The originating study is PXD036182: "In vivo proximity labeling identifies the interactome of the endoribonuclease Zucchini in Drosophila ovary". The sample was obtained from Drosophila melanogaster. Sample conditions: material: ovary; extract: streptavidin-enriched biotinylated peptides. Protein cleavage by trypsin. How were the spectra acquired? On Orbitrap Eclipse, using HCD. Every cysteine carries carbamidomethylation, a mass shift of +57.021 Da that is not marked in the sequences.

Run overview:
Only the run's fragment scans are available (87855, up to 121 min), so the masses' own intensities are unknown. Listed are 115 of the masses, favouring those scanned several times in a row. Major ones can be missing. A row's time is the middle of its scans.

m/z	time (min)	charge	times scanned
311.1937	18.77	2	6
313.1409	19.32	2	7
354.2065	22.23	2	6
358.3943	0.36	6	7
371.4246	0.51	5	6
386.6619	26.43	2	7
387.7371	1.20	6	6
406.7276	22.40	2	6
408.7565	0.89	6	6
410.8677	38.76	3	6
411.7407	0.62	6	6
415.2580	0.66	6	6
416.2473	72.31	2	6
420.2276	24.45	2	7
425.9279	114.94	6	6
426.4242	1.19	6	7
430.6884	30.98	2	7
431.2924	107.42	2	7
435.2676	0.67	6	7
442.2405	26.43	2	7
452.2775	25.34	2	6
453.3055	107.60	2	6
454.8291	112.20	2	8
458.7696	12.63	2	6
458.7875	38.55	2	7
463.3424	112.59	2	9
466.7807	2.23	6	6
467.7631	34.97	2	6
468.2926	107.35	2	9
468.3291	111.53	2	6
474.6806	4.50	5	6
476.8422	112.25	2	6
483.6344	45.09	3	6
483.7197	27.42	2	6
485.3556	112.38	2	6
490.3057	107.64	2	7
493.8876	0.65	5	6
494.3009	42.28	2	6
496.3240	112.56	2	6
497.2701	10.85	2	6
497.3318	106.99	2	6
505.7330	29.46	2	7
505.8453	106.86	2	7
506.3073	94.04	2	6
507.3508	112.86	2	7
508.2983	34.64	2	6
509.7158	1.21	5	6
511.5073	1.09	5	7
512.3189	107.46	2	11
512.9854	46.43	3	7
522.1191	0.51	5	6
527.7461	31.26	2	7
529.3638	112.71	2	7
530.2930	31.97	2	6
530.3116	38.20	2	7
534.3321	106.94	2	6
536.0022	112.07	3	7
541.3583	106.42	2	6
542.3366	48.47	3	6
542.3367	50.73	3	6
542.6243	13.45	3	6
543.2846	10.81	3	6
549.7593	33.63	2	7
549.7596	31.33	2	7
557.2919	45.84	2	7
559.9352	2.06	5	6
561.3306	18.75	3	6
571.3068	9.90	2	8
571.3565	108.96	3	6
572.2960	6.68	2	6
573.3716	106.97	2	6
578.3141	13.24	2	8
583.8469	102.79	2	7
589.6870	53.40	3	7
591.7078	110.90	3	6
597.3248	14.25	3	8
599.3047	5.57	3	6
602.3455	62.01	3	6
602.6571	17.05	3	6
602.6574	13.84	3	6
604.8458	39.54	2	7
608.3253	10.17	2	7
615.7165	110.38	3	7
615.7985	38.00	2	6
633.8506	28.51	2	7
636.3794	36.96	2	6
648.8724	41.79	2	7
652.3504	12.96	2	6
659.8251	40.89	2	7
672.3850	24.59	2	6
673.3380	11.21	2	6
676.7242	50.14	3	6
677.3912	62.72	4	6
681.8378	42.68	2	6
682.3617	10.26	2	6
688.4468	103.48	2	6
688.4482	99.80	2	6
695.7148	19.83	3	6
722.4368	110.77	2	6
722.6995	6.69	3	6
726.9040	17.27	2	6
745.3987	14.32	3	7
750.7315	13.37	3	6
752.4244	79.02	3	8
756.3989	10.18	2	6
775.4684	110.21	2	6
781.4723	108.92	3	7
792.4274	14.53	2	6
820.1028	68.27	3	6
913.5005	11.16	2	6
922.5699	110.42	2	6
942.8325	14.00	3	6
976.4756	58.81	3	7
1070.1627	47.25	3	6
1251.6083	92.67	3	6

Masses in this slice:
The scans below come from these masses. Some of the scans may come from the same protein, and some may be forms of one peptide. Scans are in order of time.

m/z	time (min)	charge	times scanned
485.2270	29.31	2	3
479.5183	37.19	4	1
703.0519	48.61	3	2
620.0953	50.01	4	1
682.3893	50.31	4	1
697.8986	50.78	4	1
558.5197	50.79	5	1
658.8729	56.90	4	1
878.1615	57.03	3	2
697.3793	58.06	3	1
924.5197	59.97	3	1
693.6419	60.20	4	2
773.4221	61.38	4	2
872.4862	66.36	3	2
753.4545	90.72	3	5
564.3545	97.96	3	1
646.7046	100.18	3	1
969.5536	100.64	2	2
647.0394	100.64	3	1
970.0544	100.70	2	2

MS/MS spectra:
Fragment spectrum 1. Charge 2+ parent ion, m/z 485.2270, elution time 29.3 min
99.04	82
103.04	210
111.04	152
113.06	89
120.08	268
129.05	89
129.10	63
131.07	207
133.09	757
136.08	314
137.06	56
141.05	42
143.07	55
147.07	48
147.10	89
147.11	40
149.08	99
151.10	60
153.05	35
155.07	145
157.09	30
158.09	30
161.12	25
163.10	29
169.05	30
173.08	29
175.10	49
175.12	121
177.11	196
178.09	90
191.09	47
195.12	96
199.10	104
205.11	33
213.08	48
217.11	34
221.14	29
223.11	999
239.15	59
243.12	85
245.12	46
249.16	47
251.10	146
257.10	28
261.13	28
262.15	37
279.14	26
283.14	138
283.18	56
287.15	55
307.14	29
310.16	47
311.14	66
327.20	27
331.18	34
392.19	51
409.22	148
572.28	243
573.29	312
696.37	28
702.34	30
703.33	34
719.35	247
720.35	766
What each peak is:
175.12	y1
262.15	y2
409.22	y3
572.28	y4
719.35	y5
251.10	b2
158.09	y1-NH3
245.12	y2-NH3
392.19	y3-NH3
223.11	a2
120.08	imm. F
136.08	imm. Y
Sequences that fit:
- SYFYFSR | 0.95
Source protein: Probable 26S proteasome non-ATPase regulatory subunit 3 (Rpn3, P25161)

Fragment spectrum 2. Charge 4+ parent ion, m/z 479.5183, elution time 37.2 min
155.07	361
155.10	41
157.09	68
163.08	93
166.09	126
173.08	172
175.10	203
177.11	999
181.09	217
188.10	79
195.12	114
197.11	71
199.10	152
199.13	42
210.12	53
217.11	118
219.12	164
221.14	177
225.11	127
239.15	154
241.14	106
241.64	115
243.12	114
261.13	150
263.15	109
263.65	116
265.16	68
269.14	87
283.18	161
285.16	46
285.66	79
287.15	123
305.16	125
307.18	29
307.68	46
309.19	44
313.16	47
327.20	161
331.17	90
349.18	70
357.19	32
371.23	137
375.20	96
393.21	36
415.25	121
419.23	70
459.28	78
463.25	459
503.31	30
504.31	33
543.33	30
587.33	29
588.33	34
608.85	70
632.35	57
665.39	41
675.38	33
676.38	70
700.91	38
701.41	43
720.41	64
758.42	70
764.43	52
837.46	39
What each peak is:
543.33	y9(2+)
608.85	y10(2+)
665.39	y11(2+)
700.91	y12(2+)
758.42	y13(2+)
837.46	y15(2+)
701.41	y12(2+) isotope
Sequences that fit:
- AGISADALMAKISIQNRR | 0.90
Source protein: Probable 26S proteasome non-ATPase regulatory subunit 3 (Rpn3, P25161)

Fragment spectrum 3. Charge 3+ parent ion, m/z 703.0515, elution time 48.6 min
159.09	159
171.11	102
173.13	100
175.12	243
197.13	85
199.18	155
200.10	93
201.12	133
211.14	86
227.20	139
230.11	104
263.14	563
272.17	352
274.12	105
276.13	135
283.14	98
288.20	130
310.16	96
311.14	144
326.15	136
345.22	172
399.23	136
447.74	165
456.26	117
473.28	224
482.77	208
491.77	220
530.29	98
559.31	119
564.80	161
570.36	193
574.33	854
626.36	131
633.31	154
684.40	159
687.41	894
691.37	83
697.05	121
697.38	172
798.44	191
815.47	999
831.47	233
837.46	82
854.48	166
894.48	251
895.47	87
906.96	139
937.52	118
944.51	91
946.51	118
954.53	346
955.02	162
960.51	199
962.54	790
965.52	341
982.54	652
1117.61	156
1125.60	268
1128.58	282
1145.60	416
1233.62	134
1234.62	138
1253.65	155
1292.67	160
What each peak is:
175.12	y1
345.22	y3
473.28	y4
574.33	y5
687.41	y6
815.47	y7
962.54	y8
1125.60	y9
1253.65	y11
954.53	y17(2+)
200.10	b2
854.48	b8
456.26	b9(2+)
982.54	b10
491.77	b10(2+)
1145.60	b11
1292.67	b12
798.44	y7-NH3
399.23	y7-H2O(2+)
837.46	b8-NH3
894.48	b9-NH3
447.74	b9-NH3(2+)
965.52	b10-NH3
482.77	b10-H2O(2+)
1128.58	b11-NH3
1117.61	a11
697.05	precursor-H2O(3+)
697.38	precursor-NH3(3+)
173.13	internal SL-CO
201.12	internal SL
230.11	internal TQ
276.13	internal FQ
283.14	internal YF-CO
311.14	internal YF
Sequences that fit:
- QAGLRQSLGAYFQLTQAVR | 0.99
Source protein: Probable 26S proteasome non-ATPase regulatory subunit 3 (Rpn3, P25161)
Looks chimeric with: VASWEFNPLNVK (2+, m/z 702.37): b2 171.11, y5 570.36, y6 684.40, y7 831.47, y8 960.51, y10 1233.62

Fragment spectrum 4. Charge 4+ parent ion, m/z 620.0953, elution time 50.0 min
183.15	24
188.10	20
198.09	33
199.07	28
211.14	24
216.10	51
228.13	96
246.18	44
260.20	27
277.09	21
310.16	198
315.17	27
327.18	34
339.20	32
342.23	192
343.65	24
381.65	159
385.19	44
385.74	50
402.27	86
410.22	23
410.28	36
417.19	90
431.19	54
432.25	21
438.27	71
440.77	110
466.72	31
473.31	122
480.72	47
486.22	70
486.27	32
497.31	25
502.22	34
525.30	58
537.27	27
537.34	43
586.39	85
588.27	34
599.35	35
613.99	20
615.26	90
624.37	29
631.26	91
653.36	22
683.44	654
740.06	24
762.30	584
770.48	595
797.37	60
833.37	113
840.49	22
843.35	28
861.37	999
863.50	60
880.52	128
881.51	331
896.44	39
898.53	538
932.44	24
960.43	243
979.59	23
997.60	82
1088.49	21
What each peak is:
260.20	y2
486.27	b4
599.35	b5
840.49	b8
740.06	b19(3+)
Sequences that fit:
- RTLDLIGAKSYFYFSRVAELK | 0.60
Source protein: Probable 26S proteasome non-ATPase regulatory subunit 3 (Rpn3, P25161), if the peptide is right

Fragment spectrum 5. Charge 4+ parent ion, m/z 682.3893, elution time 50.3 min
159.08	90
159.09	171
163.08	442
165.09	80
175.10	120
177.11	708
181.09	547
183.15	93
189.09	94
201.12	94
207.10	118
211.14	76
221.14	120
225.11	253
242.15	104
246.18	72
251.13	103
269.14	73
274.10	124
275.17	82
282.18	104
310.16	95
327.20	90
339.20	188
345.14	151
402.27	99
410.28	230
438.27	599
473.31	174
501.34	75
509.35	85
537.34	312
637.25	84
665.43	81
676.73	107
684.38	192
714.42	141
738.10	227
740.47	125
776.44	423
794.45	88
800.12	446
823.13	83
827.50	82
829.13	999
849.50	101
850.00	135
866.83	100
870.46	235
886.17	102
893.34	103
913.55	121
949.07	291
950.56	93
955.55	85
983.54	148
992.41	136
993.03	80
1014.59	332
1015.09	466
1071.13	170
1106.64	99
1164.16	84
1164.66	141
Compared with scan 2, this peptide measures about 811.48 Da heavier. Moved by the same mass, divided by the ion's charge: that scan's y9(2+) to 949.07 (y17(2+) here), y10(2+) to 1014.59 (y18(2+) here), y11(2+) to 1071.13 (y19(2+) here), y12(2+) to 1106.64 (y20(2+) here), y13(2+) to 1164.16 (y21(2+) here).
What each peak is:
275.17	y3
501.34	y5
849.50	y15(2+)
913.55	y16(2+)
949.07	y17(2+)
1014.59	y18(2+)
676.73	y18(3+)
1071.13	y19(2+)
714.42	y19(3+)
1106.64	y20(2+)
738.10	y20(3+)
1164.16	y21(2+)
776.44	y21(3+)
800.12	y22(3+)
829.13	y23(3+)
866.83	y24(3+)
242.15	b3
201.12	y2-NH3
274.10	internal SAD
345.14	internal SADA
850.00	y15(2+) isotope
1015.09	y18(2+) isotope
1164.66	y21(2+) isotope
Sequences that fit:
- AGISADALMAKISIQNRRTLDLIGAK | 0.90
Source protein: Probable 26S proteasome non-ATPase regulatory subunit 3 (Rpn3, P25161)

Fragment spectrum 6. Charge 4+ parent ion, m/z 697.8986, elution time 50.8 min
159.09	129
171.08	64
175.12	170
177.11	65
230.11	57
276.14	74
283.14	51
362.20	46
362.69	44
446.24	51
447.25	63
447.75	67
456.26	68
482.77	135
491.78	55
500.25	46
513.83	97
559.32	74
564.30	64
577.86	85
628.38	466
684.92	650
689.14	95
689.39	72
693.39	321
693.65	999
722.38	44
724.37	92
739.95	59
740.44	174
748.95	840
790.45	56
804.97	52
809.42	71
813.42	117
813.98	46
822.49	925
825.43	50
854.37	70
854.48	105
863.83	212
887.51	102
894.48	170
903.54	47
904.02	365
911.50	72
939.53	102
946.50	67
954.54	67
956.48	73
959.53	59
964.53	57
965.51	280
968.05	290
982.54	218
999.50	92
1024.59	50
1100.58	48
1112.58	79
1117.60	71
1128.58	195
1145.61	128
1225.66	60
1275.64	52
Relative to scan 3, the neutral mass is about 681.43 Da heavier. Recurring here: that scan's b8, b9(2+), b10, b10(2+), b11 and y1.
What each peak is:
175.12	y1
513.83	y9(2+)
577.86	y10(2+)
628.38	y11(2+)
684.92	y12(2+)
748.95	y13(2+)
822.49	y14(2+)
904.02	y15(2+)
939.53	y16(2+)
968.05	y17(2+)
1024.59	y18(2+)
863.83	y23(3+)
887.51	y24(3+)
854.48	b8
911.50	b9
456.26	b9(2+)
982.54	b10
491.78	b10(2+)
1145.61	b11
739.95	y13-H2O(2+)
740.44	y13-NH3(2+)
813.98	y14-NH3(2+)
959.53	y17-NH3(2+)
724.37	b7-NH3
362.20	b7-H2O(2+)
362.69	b7-NH3(2+)
894.48	b9-NH3
447.25	b9-H2O(2+)
447.75	b9-NH3(2+)
964.53	b10-H2O
965.51	b10-NH3
482.77	b10-H2O(2+)
1128.58	b11-NH3
564.30	b11-H2O(2+)
1275.64	b12-NH3
809.42	b15-NH3(2+)
954.54	a10
1117.60	a11
693.39	precursor-H2O(4+)
693.65	precursor-NH3(4+)
230.11	internal TQ
276.14	internal FQ
Sequences that fit:
- QAGLRQSLGAYFQLTQAVRLGNLKR | 0.99
Source protein: Probable 26S proteasome non-ATPase regulatory subunit 3 (Rpn3, P25161)

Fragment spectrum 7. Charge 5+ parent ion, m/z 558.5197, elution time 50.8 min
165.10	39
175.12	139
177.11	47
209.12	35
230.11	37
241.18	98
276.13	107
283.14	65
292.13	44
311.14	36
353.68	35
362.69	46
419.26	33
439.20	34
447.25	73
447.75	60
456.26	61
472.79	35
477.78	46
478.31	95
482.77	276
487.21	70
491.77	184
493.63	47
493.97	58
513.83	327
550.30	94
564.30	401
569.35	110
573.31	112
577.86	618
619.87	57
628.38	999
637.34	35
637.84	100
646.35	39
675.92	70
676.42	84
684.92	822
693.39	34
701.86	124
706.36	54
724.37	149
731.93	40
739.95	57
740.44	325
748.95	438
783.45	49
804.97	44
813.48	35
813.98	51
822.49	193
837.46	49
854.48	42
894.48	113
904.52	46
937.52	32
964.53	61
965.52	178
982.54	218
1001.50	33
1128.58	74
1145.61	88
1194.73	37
The same neutral mass as scan 6, in a different charge state and at about the same time. Shared peaks include that scan's b11, y1, y9(2+), y10(2+), y11(2+), y12(2+), y13(2+) and y14(2+).
What each peak is:
175.12	y1
478.31	y8(2+)
513.83	y9(2+)
577.86	y10(2+)
628.38	y11(2+)
419.26	y11(3+)
684.92	y12(2+)
748.95	y13(2+)
822.49	y14(2+)
854.48	b8
456.26	b9(2+)
982.54	b10
491.77	b10(2+)
1145.61	b11
573.31	b11(2+)
569.35	y10-NH3(2+)
619.87	y11-NH3(2+)
675.92	y12-H2O(2+)
676.42	y12-NH3(2+)
739.95	y13-H2O(2+)
740.44	y13-NH3(2+)
813.48	y14-H2O(2+)
813.98	y14-NH3(2+)
637.34	b6-NH3
724.37	b7-NH3
362.69	b7-NH3(2+)
837.46	b8-NH3
894.48	b9-NH3
447.25	b9-H2O(2+)
447.75	b9-NH3(2+)
964.53	b10-H2O
965.52	b10-NH3
482.77	b10-H2O(2+)
1128.58	b11-NH3
564.30	b11-H2O(2+)
637.84	b12-H2O(2+)
701.86	b13-H2O(2+)
230.11	internal TQ
276.13	internal FQ
283.14	internal YF-CO
292.13	internal GAY
311.14	internal YF
439.20	internal YFQ
Sequences that fit:
- QAGLRQSLGAYFQLTQAVRLGNLKR | 0.90
Source protein: Probable 26S proteasome non-ATPase regulatory subunit 3 (Rpn3, P25161)

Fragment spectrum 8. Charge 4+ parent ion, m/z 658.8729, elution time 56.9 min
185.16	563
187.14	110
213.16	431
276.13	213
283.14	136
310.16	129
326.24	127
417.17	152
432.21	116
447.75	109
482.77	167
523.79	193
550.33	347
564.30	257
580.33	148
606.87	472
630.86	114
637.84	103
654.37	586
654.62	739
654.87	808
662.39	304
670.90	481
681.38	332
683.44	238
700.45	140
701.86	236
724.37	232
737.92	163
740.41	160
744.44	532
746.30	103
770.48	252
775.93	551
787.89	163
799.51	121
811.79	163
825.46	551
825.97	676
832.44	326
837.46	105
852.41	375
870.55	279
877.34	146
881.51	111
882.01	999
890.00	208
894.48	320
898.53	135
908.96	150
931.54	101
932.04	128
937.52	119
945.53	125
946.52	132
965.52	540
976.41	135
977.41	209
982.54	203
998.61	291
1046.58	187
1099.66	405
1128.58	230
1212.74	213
Compared with scan 7, this peptide measures about 156.10 Da lighter. The peaks in common include that scan's b10. Shifted by that mass, divided by the ion's charge: scan 7's y11(2+) to 550.33 (y10(2+) here), y12(2+) to 606.87 (y11(2+) here), y13(2+) to 670.90 (y12(2+) here), y14(2+) to 744.44 (y13(2+) here).
What each peak is:
700.45	y6
799.51	y7
870.55	y8
998.61	y9
1099.66	y10
550.33	y10(2+)
1212.74	y11
606.87	y11(2+)
670.90	y12(2+)
744.44	y13(2+)
825.97	y14(2+)
890.00	y16(2+)
811.79	y22(3+)
654.37	b6
982.54	b10
662.39	y12-NH3(2+)
724.37	b7-NH3
837.46	b8-NH3
894.48	b9-NH3
447.75	b9-NH3(2+)
965.52	b10-NH3
482.77	b10-H2O(2+)
1128.58	b11-NH3
564.30	b11-H2O(2+)
637.84	b12-H2O(2+)
701.86	b13-H2O(2+)
654.62	precursor-NH3(4+)
276.13	internal FQ
654.87	precursor-NH3(4+) isotope
Sequences that fit:
- QAGLRQSLGAYFQLTQAVRLGNLK | 0.99
Source protein: Probable 26S proteasome non-ATPase regulatory subunit 3 (Rpn3, P25161)

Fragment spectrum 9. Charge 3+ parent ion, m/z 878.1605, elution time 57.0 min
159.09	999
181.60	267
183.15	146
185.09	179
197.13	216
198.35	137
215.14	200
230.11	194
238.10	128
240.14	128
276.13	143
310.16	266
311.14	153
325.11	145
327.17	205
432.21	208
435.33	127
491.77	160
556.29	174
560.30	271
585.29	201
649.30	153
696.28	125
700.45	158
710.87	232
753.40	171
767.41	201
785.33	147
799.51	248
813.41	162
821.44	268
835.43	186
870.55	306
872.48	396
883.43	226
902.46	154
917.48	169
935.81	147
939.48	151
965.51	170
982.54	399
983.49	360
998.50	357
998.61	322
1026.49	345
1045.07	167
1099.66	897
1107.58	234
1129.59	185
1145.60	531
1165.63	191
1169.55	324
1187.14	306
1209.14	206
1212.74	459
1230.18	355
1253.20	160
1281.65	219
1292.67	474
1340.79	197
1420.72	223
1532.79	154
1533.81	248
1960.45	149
Same neutral mass as scan 8, in a different charge state and at about the same time. The peaks in common include that scan's b10, y6, y7, y8, y9, y10 and y11.
What each peak is:
700.45	y6
799.51	y7
870.55	y8
998.61	y9
1099.66	y10
1212.74	y11
1340.79	y12
982.54	b10
491.77	b10(2+)
1145.60	b11
1292.67	b12
1420.72	b13
710.87	b13(2+)
1533.81	b14
767.41	b14(2+)
917.48	b17(2+)
1045.07	b19(2+)
1187.14	b22(2+)
965.51	b10-NH3
872.48	precursor-NH3(3+)
Sequences that fit:
- QAGLRQSLGAYFQLTQAVRLGNLK | 0.90
Source protein: Probable 26S proteasome non-ATPase regulatory subunit 3 (Rpn3, P25161)

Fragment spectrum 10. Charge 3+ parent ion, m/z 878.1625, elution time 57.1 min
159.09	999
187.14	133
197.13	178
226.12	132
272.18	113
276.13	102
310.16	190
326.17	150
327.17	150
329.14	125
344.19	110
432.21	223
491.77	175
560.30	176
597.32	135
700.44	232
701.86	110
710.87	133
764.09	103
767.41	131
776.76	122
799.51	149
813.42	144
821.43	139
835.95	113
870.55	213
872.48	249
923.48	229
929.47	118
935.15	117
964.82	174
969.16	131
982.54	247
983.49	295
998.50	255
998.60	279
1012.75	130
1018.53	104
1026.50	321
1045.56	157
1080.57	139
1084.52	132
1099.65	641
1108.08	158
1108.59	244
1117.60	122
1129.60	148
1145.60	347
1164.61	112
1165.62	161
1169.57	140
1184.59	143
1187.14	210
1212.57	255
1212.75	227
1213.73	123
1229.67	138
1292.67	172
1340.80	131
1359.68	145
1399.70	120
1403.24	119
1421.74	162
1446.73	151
The same neutral mass as scan 8, at another charge and at about the same time. Shared peaks include scan 8's b10, y6, y7, y8, y9, y10 and y11.
What each peak is:
700.44	y6
799.51	y7
870.55	y8
998.60	y9
1099.65	y10
1212.75	y11
1340.80	y12
982.54	b10
491.77	b10(2+)
1145.60	b11
1292.67	b12
710.87	b13(2+)
767.41	b14(2+)
1187.14	b22(2+)
1045.56	y19-NH3(2+)
701.86	b13-H2O(2+)
1117.60	a11
872.48	precursor-NH3(3+)
Sequences that fit:
- QAGLRQSLGAYFQLTQAVRLGNLK | 0.90
Source protein: Probable 26S proteasome non-ATPase regulatory subunit 3 (Rpn3, P25161)

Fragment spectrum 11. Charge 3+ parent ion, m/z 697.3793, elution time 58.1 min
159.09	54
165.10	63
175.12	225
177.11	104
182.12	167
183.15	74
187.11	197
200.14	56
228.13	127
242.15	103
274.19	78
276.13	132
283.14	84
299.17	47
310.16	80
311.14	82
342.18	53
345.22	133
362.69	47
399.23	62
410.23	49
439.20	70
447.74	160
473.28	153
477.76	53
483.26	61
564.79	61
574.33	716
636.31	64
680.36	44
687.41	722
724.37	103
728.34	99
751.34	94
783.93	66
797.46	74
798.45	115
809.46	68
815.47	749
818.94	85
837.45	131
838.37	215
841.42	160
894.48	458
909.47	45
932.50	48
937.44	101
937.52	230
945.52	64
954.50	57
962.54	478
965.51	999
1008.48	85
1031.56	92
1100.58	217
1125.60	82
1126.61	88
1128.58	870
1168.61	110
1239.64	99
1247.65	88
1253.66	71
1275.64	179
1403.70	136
Relative to scan 3, this peptide measures about 17.02 Da lighter. Shared peaks include scan 3's y3, y4, y5, y6, y7, y8, y9 and y11. Shifted by that mass, divided by the ion's charge: scan 3's b8 to 837.45, b9(2+) to 447.74, b10 to 965.51, b10(2+) to 483.26, b11 to 1128.58.
What each peak is:
175.12	y1
274.19	y2
345.22	y3
473.28	y4
574.33	y5
687.41	y6
815.47	y7
962.54	y8
1125.60	y9
1253.66	y11
724.37	b7
362.69	b7(2+)
837.45	b8
894.48	b9
447.74	b9(2+)
965.51	b10
483.26	b10(2+)
1128.58	b11
564.79	b11(2+)
1275.64	b12
1403.70	b13
797.46	y7-H2O
798.45	y7-NH3
399.23	y7-H2O(2+)
945.52	y8-NH3
410.23	b8-H2O(2+)
809.46	a8
937.52	a10
1100.58	a11
1247.65	a12
242.15	internal QL
276.13	internal FQ
283.14	internal YF-CO
299.17	internal QAV
311.14	internal YF
439.20	internal YFQ
1126.61	y9 isotope
Sequences that fit:
- [Gln->pyro-Glu]-QAGLRQSLGAYFQLTQAVR | 0.99
Source protein: Probable 26S proteasome non-ATPase regulatory subunit 3 (Rpn3, P25161)

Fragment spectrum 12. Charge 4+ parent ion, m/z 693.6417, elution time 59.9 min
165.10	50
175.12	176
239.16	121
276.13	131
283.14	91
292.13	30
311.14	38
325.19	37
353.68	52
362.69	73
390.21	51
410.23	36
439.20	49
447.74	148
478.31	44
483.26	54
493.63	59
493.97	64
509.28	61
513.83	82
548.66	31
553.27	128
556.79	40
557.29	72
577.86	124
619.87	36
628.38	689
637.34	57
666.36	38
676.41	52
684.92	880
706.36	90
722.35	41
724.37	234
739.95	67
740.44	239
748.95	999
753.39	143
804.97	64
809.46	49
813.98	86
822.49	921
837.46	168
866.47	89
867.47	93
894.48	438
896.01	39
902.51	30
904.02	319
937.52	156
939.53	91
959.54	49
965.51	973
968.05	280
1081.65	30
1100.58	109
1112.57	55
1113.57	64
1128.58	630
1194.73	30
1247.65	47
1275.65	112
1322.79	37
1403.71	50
Compared with scan 7, this peptide measures about 17.02 Da lighter. Recurring here: scan 7's y1, y8(2+), y9(2+), y10(2+), y11(2+), y12(2+), y13(2+) and y14(2+). Shifted by that mass, divided by the ion's charge: scan 7's b8 to 837.46, b9(2+) to 447.74, b10 to 965.51, b10(2+) to 483.26, b11 to 1128.58.
What each peak is:
175.12	y1
478.31	y8(2+)
513.83	y9(2+)
577.86	y10(2+)
628.38	y11(2+)
684.92	y12(2+)
748.95	y13(2+)
822.49	y14(2+)
548.66	y14(3+)
904.02	y15(2+)
939.53	y16(2+)
968.05	y17(2+)
509.28	b5
637.34	b6
724.37	b7
362.69	b7(2+)
837.46	b8
894.48	b9
447.74	b9(2+)
965.51	b10
483.26	b10(2+)
1128.58	b11
1275.65	b12
1403.71	b13
866.47	b24(3+)
619.87	y11-NH3(2+)
676.41	y12-NH3(2+)
739.95	y13-H2O(2+)
740.44	y13-NH3(2+)
813.98	y14-NH3(2+)
959.54	y17-NH3(2+)
706.36	b7-H2O
353.68	b7-H2O(2+)
410.23	b8-H2O(2+)
809.46	a8
937.52	a10
1100.58	a11
1247.65	a12
276.13	internal FQ
283.14	internal YF-CO
292.13	internal GAY
311.14	internal YF
439.20	internal YFQ
Sequences that fit:
- [Gln->pyro-Glu]-QAGLRQSLGAYFQLTQAVRLGNLKR | 0.99
Source protein: Probable 26S proteasome non-ATPase regulatory subunit 3 (Rpn3, P25161)

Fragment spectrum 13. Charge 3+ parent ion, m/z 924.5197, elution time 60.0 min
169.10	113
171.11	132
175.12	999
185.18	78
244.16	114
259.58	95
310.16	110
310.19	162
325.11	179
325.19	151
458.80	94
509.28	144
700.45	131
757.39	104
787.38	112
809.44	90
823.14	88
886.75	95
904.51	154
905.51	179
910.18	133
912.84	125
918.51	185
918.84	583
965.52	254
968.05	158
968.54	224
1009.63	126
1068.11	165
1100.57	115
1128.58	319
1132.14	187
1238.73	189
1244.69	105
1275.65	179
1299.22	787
The same neutral mass as scan 12, at another charge and at about the same time. Recurring here: scan 12's b5, b10, b11, b12, y1 and y17(2+).
What each peak is:
175.12	y1
700.45	y6
968.05	y17(2+)
1068.11	y19(2+)
1132.14	y20(2+)
509.28	b5
965.52	b10
1128.58	b11
1275.65	b12
1299.22	b24(2+)
1009.63	y9-NH3
1238.73	y11-NH3
918.51	precursor-H2O(3+)
918.84	precursor-NH3(3+)
171.11	internal GL
Sequences that fit:
- [Gln->pyro-Glu]-QAGLRQSLGAYFQLTQAVRLGNLKR | 0.90
Source protein: Probable 26S proteasome non-ATPase regulatory subunit 3 (Rpn3, P25161)

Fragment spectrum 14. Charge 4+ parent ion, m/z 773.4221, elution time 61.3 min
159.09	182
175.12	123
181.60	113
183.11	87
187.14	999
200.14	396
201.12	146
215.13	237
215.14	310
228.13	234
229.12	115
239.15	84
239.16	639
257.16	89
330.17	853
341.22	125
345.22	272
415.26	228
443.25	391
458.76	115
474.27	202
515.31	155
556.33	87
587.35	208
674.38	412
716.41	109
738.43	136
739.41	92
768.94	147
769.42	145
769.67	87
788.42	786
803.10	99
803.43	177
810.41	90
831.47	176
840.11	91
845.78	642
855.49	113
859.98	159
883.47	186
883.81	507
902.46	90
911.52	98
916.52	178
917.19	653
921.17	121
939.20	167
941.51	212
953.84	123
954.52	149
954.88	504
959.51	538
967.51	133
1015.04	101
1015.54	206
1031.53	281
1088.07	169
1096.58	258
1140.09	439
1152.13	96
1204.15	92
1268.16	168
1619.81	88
What each peak is:
175.12	y1
345.22	y3
474.27	y4
587.35	y5
674.38	y6
788.42	y7
916.52	y8
458.76	y8(2+)
515.31	y9(2+)
859.98	y15(2+)
941.51	y16(2+)
1015.04	y17(2+)
1096.58	y18(2+)
1140.09	y19(2+)
1204.15	y20(2+)
803.10	y20(3+)
1268.16	y22(2+)
845.78	y22(3+)
883.47	y23(3+)
921.17	y24(3+)
959.51	y25(3+)
215.14	b2
330.17	b3
443.25	b4
556.33	b5
1031.53	b18(2+)
1088.07	b19(2+)
1152.13	b20(2+)
187.14	a2
415.26	a4
183.11	internal SL-H2O
200.14	internal AK
201.12	internal SL
229.12	internal LD
257.16	internal GAK
803.43	y20(3+) isotope
883.81	y23(3+) isotope
1015.54	y17(2+) isotope
Sequences that fit:
- TLDLIGAKSYFYFSRVAELKNSLEGIR | 0.99
Source protein: Probable 26S proteasome non-ATPase regulatory subunit 3 (Rpn3, P25161)

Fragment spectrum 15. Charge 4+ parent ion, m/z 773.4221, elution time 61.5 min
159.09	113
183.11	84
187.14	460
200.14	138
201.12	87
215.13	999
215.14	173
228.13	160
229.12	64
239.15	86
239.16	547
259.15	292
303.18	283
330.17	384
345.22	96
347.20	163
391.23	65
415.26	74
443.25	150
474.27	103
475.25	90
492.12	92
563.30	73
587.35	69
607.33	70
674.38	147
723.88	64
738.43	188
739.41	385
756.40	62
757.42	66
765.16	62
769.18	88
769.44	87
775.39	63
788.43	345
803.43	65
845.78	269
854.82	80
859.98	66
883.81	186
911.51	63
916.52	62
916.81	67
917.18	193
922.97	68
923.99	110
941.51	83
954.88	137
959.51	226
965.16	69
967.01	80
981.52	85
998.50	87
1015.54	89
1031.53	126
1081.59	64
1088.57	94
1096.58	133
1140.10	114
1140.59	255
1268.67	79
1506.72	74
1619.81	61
The same precursor as scan 14 and at about the same time. Recurring here: that scan's y7, y8, y15(2+), y16(2+), y18(2+), y19(2+), y22(3+) and y25(3+).
What each peak is:
345.22	y3
474.27	y4
587.35	y5
674.38	y6
788.43	y7
916.52	y8
859.98	y15(2+)
941.51	y16(2+)
1096.58	y18(2+)
1140.10	y19(2+)
845.78	y22(3+)
959.51	y25(3+)
215.14	b2
330.17	b3
443.25	b4
967.01	b17(2+)
1031.53	b18(2+)
187.14	a2
415.26	a4
1140.59	y19(2+) isotope
Sequences that fit:
- TLDLIGAKSYFYFSRVAELKNSLEGIR | 0.99
Source protein: Probable 26S proteasome non-ATPase regulatory subunit 3 (Rpn3, P25161)

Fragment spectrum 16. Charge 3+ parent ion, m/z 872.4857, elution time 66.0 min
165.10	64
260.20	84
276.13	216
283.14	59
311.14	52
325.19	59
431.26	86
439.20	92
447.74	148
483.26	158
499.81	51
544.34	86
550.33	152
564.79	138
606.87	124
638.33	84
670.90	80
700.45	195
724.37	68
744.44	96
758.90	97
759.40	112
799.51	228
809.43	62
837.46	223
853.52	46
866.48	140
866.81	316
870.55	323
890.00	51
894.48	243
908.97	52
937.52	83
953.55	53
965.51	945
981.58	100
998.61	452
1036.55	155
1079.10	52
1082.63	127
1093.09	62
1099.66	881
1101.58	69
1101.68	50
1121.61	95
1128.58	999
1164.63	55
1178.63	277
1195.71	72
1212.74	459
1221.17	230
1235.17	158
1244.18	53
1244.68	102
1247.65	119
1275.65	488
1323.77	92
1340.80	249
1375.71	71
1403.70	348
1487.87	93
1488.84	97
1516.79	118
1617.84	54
Against scan 9, this peptide measures about 17.02 Da lighter. The peaks in common include scan 9's y6, y7, y8, y9, y10, y11 and y12. Moved by the same mass, divided by the ion's charge: that scan's b10 to 965.51, b10(2+) to 483.26, b11 to 1128.58, b12 to 1275.65, b13 to 1403.70.
What each peak is:
260.20	y2
431.26	y4
544.34	y5
700.45	y6
799.51	y7
870.55	y8
998.61	y9
499.81	y9(2+)
1099.66	y10
550.33	y10(2+)
1212.74	y11
606.87	y11(2+)
1340.80	y12
670.90	y12(2+)
1487.87	y13
744.44	y13(2+)
890.00	y16(2+)
724.37	b7
837.46	b8
894.48	b9
447.74	b9(2+)
965.51	b10
483.26	b10(2+)
1128.58	b11
564.79	b11(2+)
1275.65	b12
638.33	b12(2+)
1403.70	b13
1516.79	b14
758.90	b14(2+)
1617.84	b15
809.43	b15(2+)
908.97	b17(2+)
1036.55	b19(2+)
1093.09	b20(2+)
1121.61	b21(2+)
1178.63	b22(2+)
1235.17	b23(2+)
853.52	y8-NH3
981.58	y9-NH3
1082.63	y10-NH3
1195.71	y11-NH3
1323.77	y12-NH3
937.52	a10
1247.65	a12
1375.71	a13
866.48	precursor-H2O(3+)
866.81	precursor-NH3(3+)
276.13	internal FQ
283.14	internal YF-CO
311.14	internal YF
439.20	internal YFQ
759.40	b14(2+) isotope
Sequences that fit:
- [Gln->pyro-Glu]-QAGLRQSLGAYFQLTQAVRLGNLK | 0.99
Source protein: Probable 26S proteasome non-ATPase regulatory subunit 3 (Rpn3, P25161)

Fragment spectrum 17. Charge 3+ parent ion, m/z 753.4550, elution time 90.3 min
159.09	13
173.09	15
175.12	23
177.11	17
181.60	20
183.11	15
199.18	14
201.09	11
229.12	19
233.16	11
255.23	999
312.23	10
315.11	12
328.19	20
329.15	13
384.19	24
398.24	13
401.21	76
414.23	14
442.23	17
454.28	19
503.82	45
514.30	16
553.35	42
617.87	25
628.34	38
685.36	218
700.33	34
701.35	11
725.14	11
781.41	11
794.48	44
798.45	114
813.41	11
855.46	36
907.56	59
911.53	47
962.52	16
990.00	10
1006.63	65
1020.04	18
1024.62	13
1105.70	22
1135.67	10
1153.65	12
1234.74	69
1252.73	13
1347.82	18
What each peak is:
175.12	y1
401.21	y3
514.30	y4
628.34	y5
685.36	y6
798.45	y7
911.53	y8
1024.62	y9
1153.65	y10
1252.73	y11
794.48	b7
907.56	b8
454.28	b8(2+)
1006.63	b9
503.82	b9(2+)
1105.70	b10
553.35	b10(2+)
1234.74	b11
617.87	b11(2+)
1347.82	b12
384.19	y3-NH3
229.12	internal VE
312.23	internal IVV
328.19	internal VVE
398.24	internal LLGN
Sequences that fit:
- [Gln->pyro-Glu]-QTVQKLIIVVELLLGNIPER | 0.99
Source protein: Probable 26S proteasome non-ATPase regulatory subunit 3 (Rpn3, P25161)

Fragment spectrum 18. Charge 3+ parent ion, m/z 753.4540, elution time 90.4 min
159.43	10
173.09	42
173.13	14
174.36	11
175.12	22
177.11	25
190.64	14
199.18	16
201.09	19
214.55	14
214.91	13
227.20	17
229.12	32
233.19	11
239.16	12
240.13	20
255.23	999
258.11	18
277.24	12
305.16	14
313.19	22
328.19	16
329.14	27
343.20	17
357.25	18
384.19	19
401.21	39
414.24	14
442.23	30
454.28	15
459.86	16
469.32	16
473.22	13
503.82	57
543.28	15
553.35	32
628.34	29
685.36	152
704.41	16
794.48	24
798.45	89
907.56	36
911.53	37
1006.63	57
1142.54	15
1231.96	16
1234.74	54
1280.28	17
Same precursor as scan 17 and at about the same time. Shared peaks include that scan's b10(2+), b11, y1, y3, y5, y6, y7 and y8.
What each peak is:
175.12	y1
401.21	y3
628.34	y5
685.36	y6
798.45	y7
911.53	y8
794.48	b7
907.56	b8
454.28	b8(2+)
1006.63	b9
503.82	b9(2+)
553.35	b10(2+)
1234.74	b11
384.19	y3-NH3
328.19	internal VVE
469.32	internal VQKL
Sequences that fit:
- [Gln->pyro-Glu]-QTVQKLIIVVELLLGNIPER | 0.99
Source protein: Probable 26S proteasome non-ATPase regulatory subunit 3 (Rpn3, P25161)

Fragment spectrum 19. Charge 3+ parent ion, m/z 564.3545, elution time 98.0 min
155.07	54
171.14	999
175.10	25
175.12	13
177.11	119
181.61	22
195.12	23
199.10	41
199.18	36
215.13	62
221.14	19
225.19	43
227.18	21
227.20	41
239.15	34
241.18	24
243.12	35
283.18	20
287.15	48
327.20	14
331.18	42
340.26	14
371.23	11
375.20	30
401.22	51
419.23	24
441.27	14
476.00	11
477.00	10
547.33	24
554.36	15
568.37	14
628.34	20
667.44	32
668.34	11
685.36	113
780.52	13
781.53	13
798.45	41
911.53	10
Against scan 18, this peptide measures about 567.30 Da lighter. The peaks in common include scan 18's y1, y3, y5, y6, y7 and y8. Moved by the same mass: that scan's b7 to 227.18 (b2 here), b8 to 340.26 (b3 here), b11 to 667.44 (b6 here).
What each peak is:
175.12	y1
401.22	y3
628.34	y5
685.36	y6
798.45	y7
911.53	y8
227.18	b2
340.26	b3
667.44	b6
780.52	b7
668.34	y6-NH3
199.18	a2
Sequences that fit:
- LIIVVELLLGNIPER | 0.99
Source protein: Probable 26S proteasome non-ATPase regulatory subunit 3 (Rpn3, P25161)

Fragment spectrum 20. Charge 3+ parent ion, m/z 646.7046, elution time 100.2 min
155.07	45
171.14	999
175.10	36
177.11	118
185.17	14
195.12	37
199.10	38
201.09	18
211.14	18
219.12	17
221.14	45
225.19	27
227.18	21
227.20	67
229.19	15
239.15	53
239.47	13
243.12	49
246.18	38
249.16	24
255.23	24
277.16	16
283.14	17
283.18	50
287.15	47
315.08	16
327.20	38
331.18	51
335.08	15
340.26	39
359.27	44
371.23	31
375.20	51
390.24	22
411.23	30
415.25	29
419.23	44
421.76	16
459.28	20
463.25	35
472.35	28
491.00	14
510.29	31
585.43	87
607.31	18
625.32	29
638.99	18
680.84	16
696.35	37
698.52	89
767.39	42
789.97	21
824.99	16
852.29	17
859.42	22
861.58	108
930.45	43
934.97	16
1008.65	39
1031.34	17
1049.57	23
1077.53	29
What each peak is:
246.18	y2
359.27	y3
472.35	y4
585.43	y5
698.52	y6
861.58	y7
1008.65	y8
696.35	b7
767.39	b8
930.45	b9
1077.53	b10
Sequences that fit:
- APIAEVDAYFYLLLLVK | 0.99
Source protein: Probable 26S proteasome non-ATPase regulatory subunit 3 (Rpn3, P25161)

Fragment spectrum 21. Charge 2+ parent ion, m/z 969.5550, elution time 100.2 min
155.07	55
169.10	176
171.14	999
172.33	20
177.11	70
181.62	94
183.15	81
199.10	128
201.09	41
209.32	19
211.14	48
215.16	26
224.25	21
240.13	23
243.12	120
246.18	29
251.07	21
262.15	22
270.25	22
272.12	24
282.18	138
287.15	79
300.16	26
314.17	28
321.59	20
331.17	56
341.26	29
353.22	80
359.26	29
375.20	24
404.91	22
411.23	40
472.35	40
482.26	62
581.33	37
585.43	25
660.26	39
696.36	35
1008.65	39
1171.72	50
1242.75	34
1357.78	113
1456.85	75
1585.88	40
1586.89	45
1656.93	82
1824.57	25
The same neutral mass as scan 20, at another charge and at about the same time. Recurring here: that scan's b7, y2, y3, y4, y5 and y8.
What each peak is:
246.18	y2
359.26	y3
472.35	y4
585.43	y5
1008.65	y8
1171.72	y9
1242.75	y10
1357.78	y11
1456.85	y12
1585.88	y13
1656.93	y14
169.10	b2
282.18	b3
353.22	b4
482.26	b5
581.33	b6
696.36	b7
300.16	internal AEV
314.17	internal IAE
411.23	internal PIAE
1586.89	y13 isotope
Sequences that fit:
- APIAEVDAYFYLLLLVK | 0.99
Source protein: Probable 26S proteasome non-ATPase regulatory subunit 3 (Rpn3, P25161)

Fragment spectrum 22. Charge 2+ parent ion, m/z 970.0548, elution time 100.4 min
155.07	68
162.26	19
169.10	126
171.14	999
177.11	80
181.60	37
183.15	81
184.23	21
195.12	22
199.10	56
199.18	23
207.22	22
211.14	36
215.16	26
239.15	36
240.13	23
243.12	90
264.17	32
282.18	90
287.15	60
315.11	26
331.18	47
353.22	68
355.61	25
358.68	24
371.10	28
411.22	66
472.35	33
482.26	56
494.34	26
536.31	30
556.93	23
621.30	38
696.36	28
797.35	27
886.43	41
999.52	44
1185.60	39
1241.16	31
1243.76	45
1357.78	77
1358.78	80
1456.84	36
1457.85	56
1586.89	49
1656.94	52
What each peak is:
472.35	y4
1357.78	y11
1456.84	y12
1656.94	y14
169.10	b2
282.18	b3
353.22	b4
482.26	b5
696.36	b7
264.17	b3-H2O
1358.78	y11 isotope
1457.85	y12 isotope
Sequences that fit:
- APIAEVDAYFYLLLLVK selected as M+1 | 0.90
Source protein: Probable 26S proteasome non-ATPase regulatory subunit 3 (Rpn3, P25161)

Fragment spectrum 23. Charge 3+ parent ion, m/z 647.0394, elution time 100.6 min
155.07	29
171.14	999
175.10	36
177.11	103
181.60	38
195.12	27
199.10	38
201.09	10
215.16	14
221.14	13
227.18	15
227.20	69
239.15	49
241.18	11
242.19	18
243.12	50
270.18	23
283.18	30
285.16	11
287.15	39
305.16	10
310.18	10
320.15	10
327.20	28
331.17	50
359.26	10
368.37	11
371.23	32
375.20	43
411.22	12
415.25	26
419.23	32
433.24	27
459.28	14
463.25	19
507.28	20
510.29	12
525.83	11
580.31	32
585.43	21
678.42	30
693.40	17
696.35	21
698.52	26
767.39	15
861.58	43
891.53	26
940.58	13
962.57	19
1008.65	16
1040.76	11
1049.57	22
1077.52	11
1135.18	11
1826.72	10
What each peak is:
359.26	y3
585.43	y5
698.52	y6
861.58	y7
1008.65	y8
696.35	b7
767.39	b8
1077.52	b10
Sequences that fit:
- APIAEVDAYFYLLLLVK selected as M+1 | 0.90
Source protein: Probable 26S proteasome non-ATPase regulatory subunit 3 (Rpn3, P25161)

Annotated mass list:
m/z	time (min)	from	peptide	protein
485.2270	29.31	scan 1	SYFYFSR	Rpn3
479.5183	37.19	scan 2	AGISADALMAKISIQNRR	Rpn3
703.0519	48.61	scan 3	QAGLRQSLGAYFQLTQAVR	Rpn3
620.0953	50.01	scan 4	RTLDLIGAKSYFYFSRVAELK (uncertain)	Rpn3, if the peptide is right
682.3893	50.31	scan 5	AGISADALMAKISIQNRRTLDLIGAK	Rpn3
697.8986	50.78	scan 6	QAGLRQSLGAYFQLTQAVRLGNLKR	Rpn3
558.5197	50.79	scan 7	QAGLRQSLGAYFQLTQAVRLGNLKR	Rpn3
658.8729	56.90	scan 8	QAGLRQSLGAYFQLTQAVRLGNLK	Rpn3
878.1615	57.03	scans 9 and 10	QAGLRQSLGAYFQLTQAVRLGNLK	Rpn3
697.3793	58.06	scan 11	[Gln->pyro-Glu]-QAGLRQSLGAYFQLTQAVR	Rpn3
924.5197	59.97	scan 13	[Gln->pyro-Glu]-QAGLRQSLGAYFQLTQAVRLGNLKR	Rpn3
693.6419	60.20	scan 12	[Gln->pyro-Glu]-QAGLRQSLGAYFQLTQAVRLGNLKR	Rpn3
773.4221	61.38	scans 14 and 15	TLDLIGAKSYFYFSRVAELKNSLEGIR	Rpn3
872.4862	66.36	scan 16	[Gln->pyro-Glu]-QAGLRQSLGAYFQLTQAVRLGNLK	Rpn3
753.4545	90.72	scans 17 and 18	[Gln->pyro-Glu]-QTVQKLIIVVELLLGNIPER	Rpn3
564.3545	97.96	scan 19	LIIVVELLLGNIPER	Rpn3
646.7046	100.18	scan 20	APIAEVDAYFYLLLLVK	Rpn3
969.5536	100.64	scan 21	APIAEVDAYFYLLLLVK	Rpn3
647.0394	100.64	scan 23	APIAEVDAYFYLLLLVK selected as M+1	Rpn3
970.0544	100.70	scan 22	APIAEVDAYFYLLLLVK selected as M+1	Rpn3

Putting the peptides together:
- Scans 1, 2, 3, 5, 6, 7, 8, 9, 10, 11, 12, 13, 14, 15, 16, 17, 18, 19, 20, 21, 22 and 23: 10 peptides of Probable 26S proteasome non-ATPase regulatory subunit 3 (Rpn3, P25161). These scans cover residues 119-135, 145-189, 287-306 and 311-335 of its 494 residues. Scan 4 may belong here too.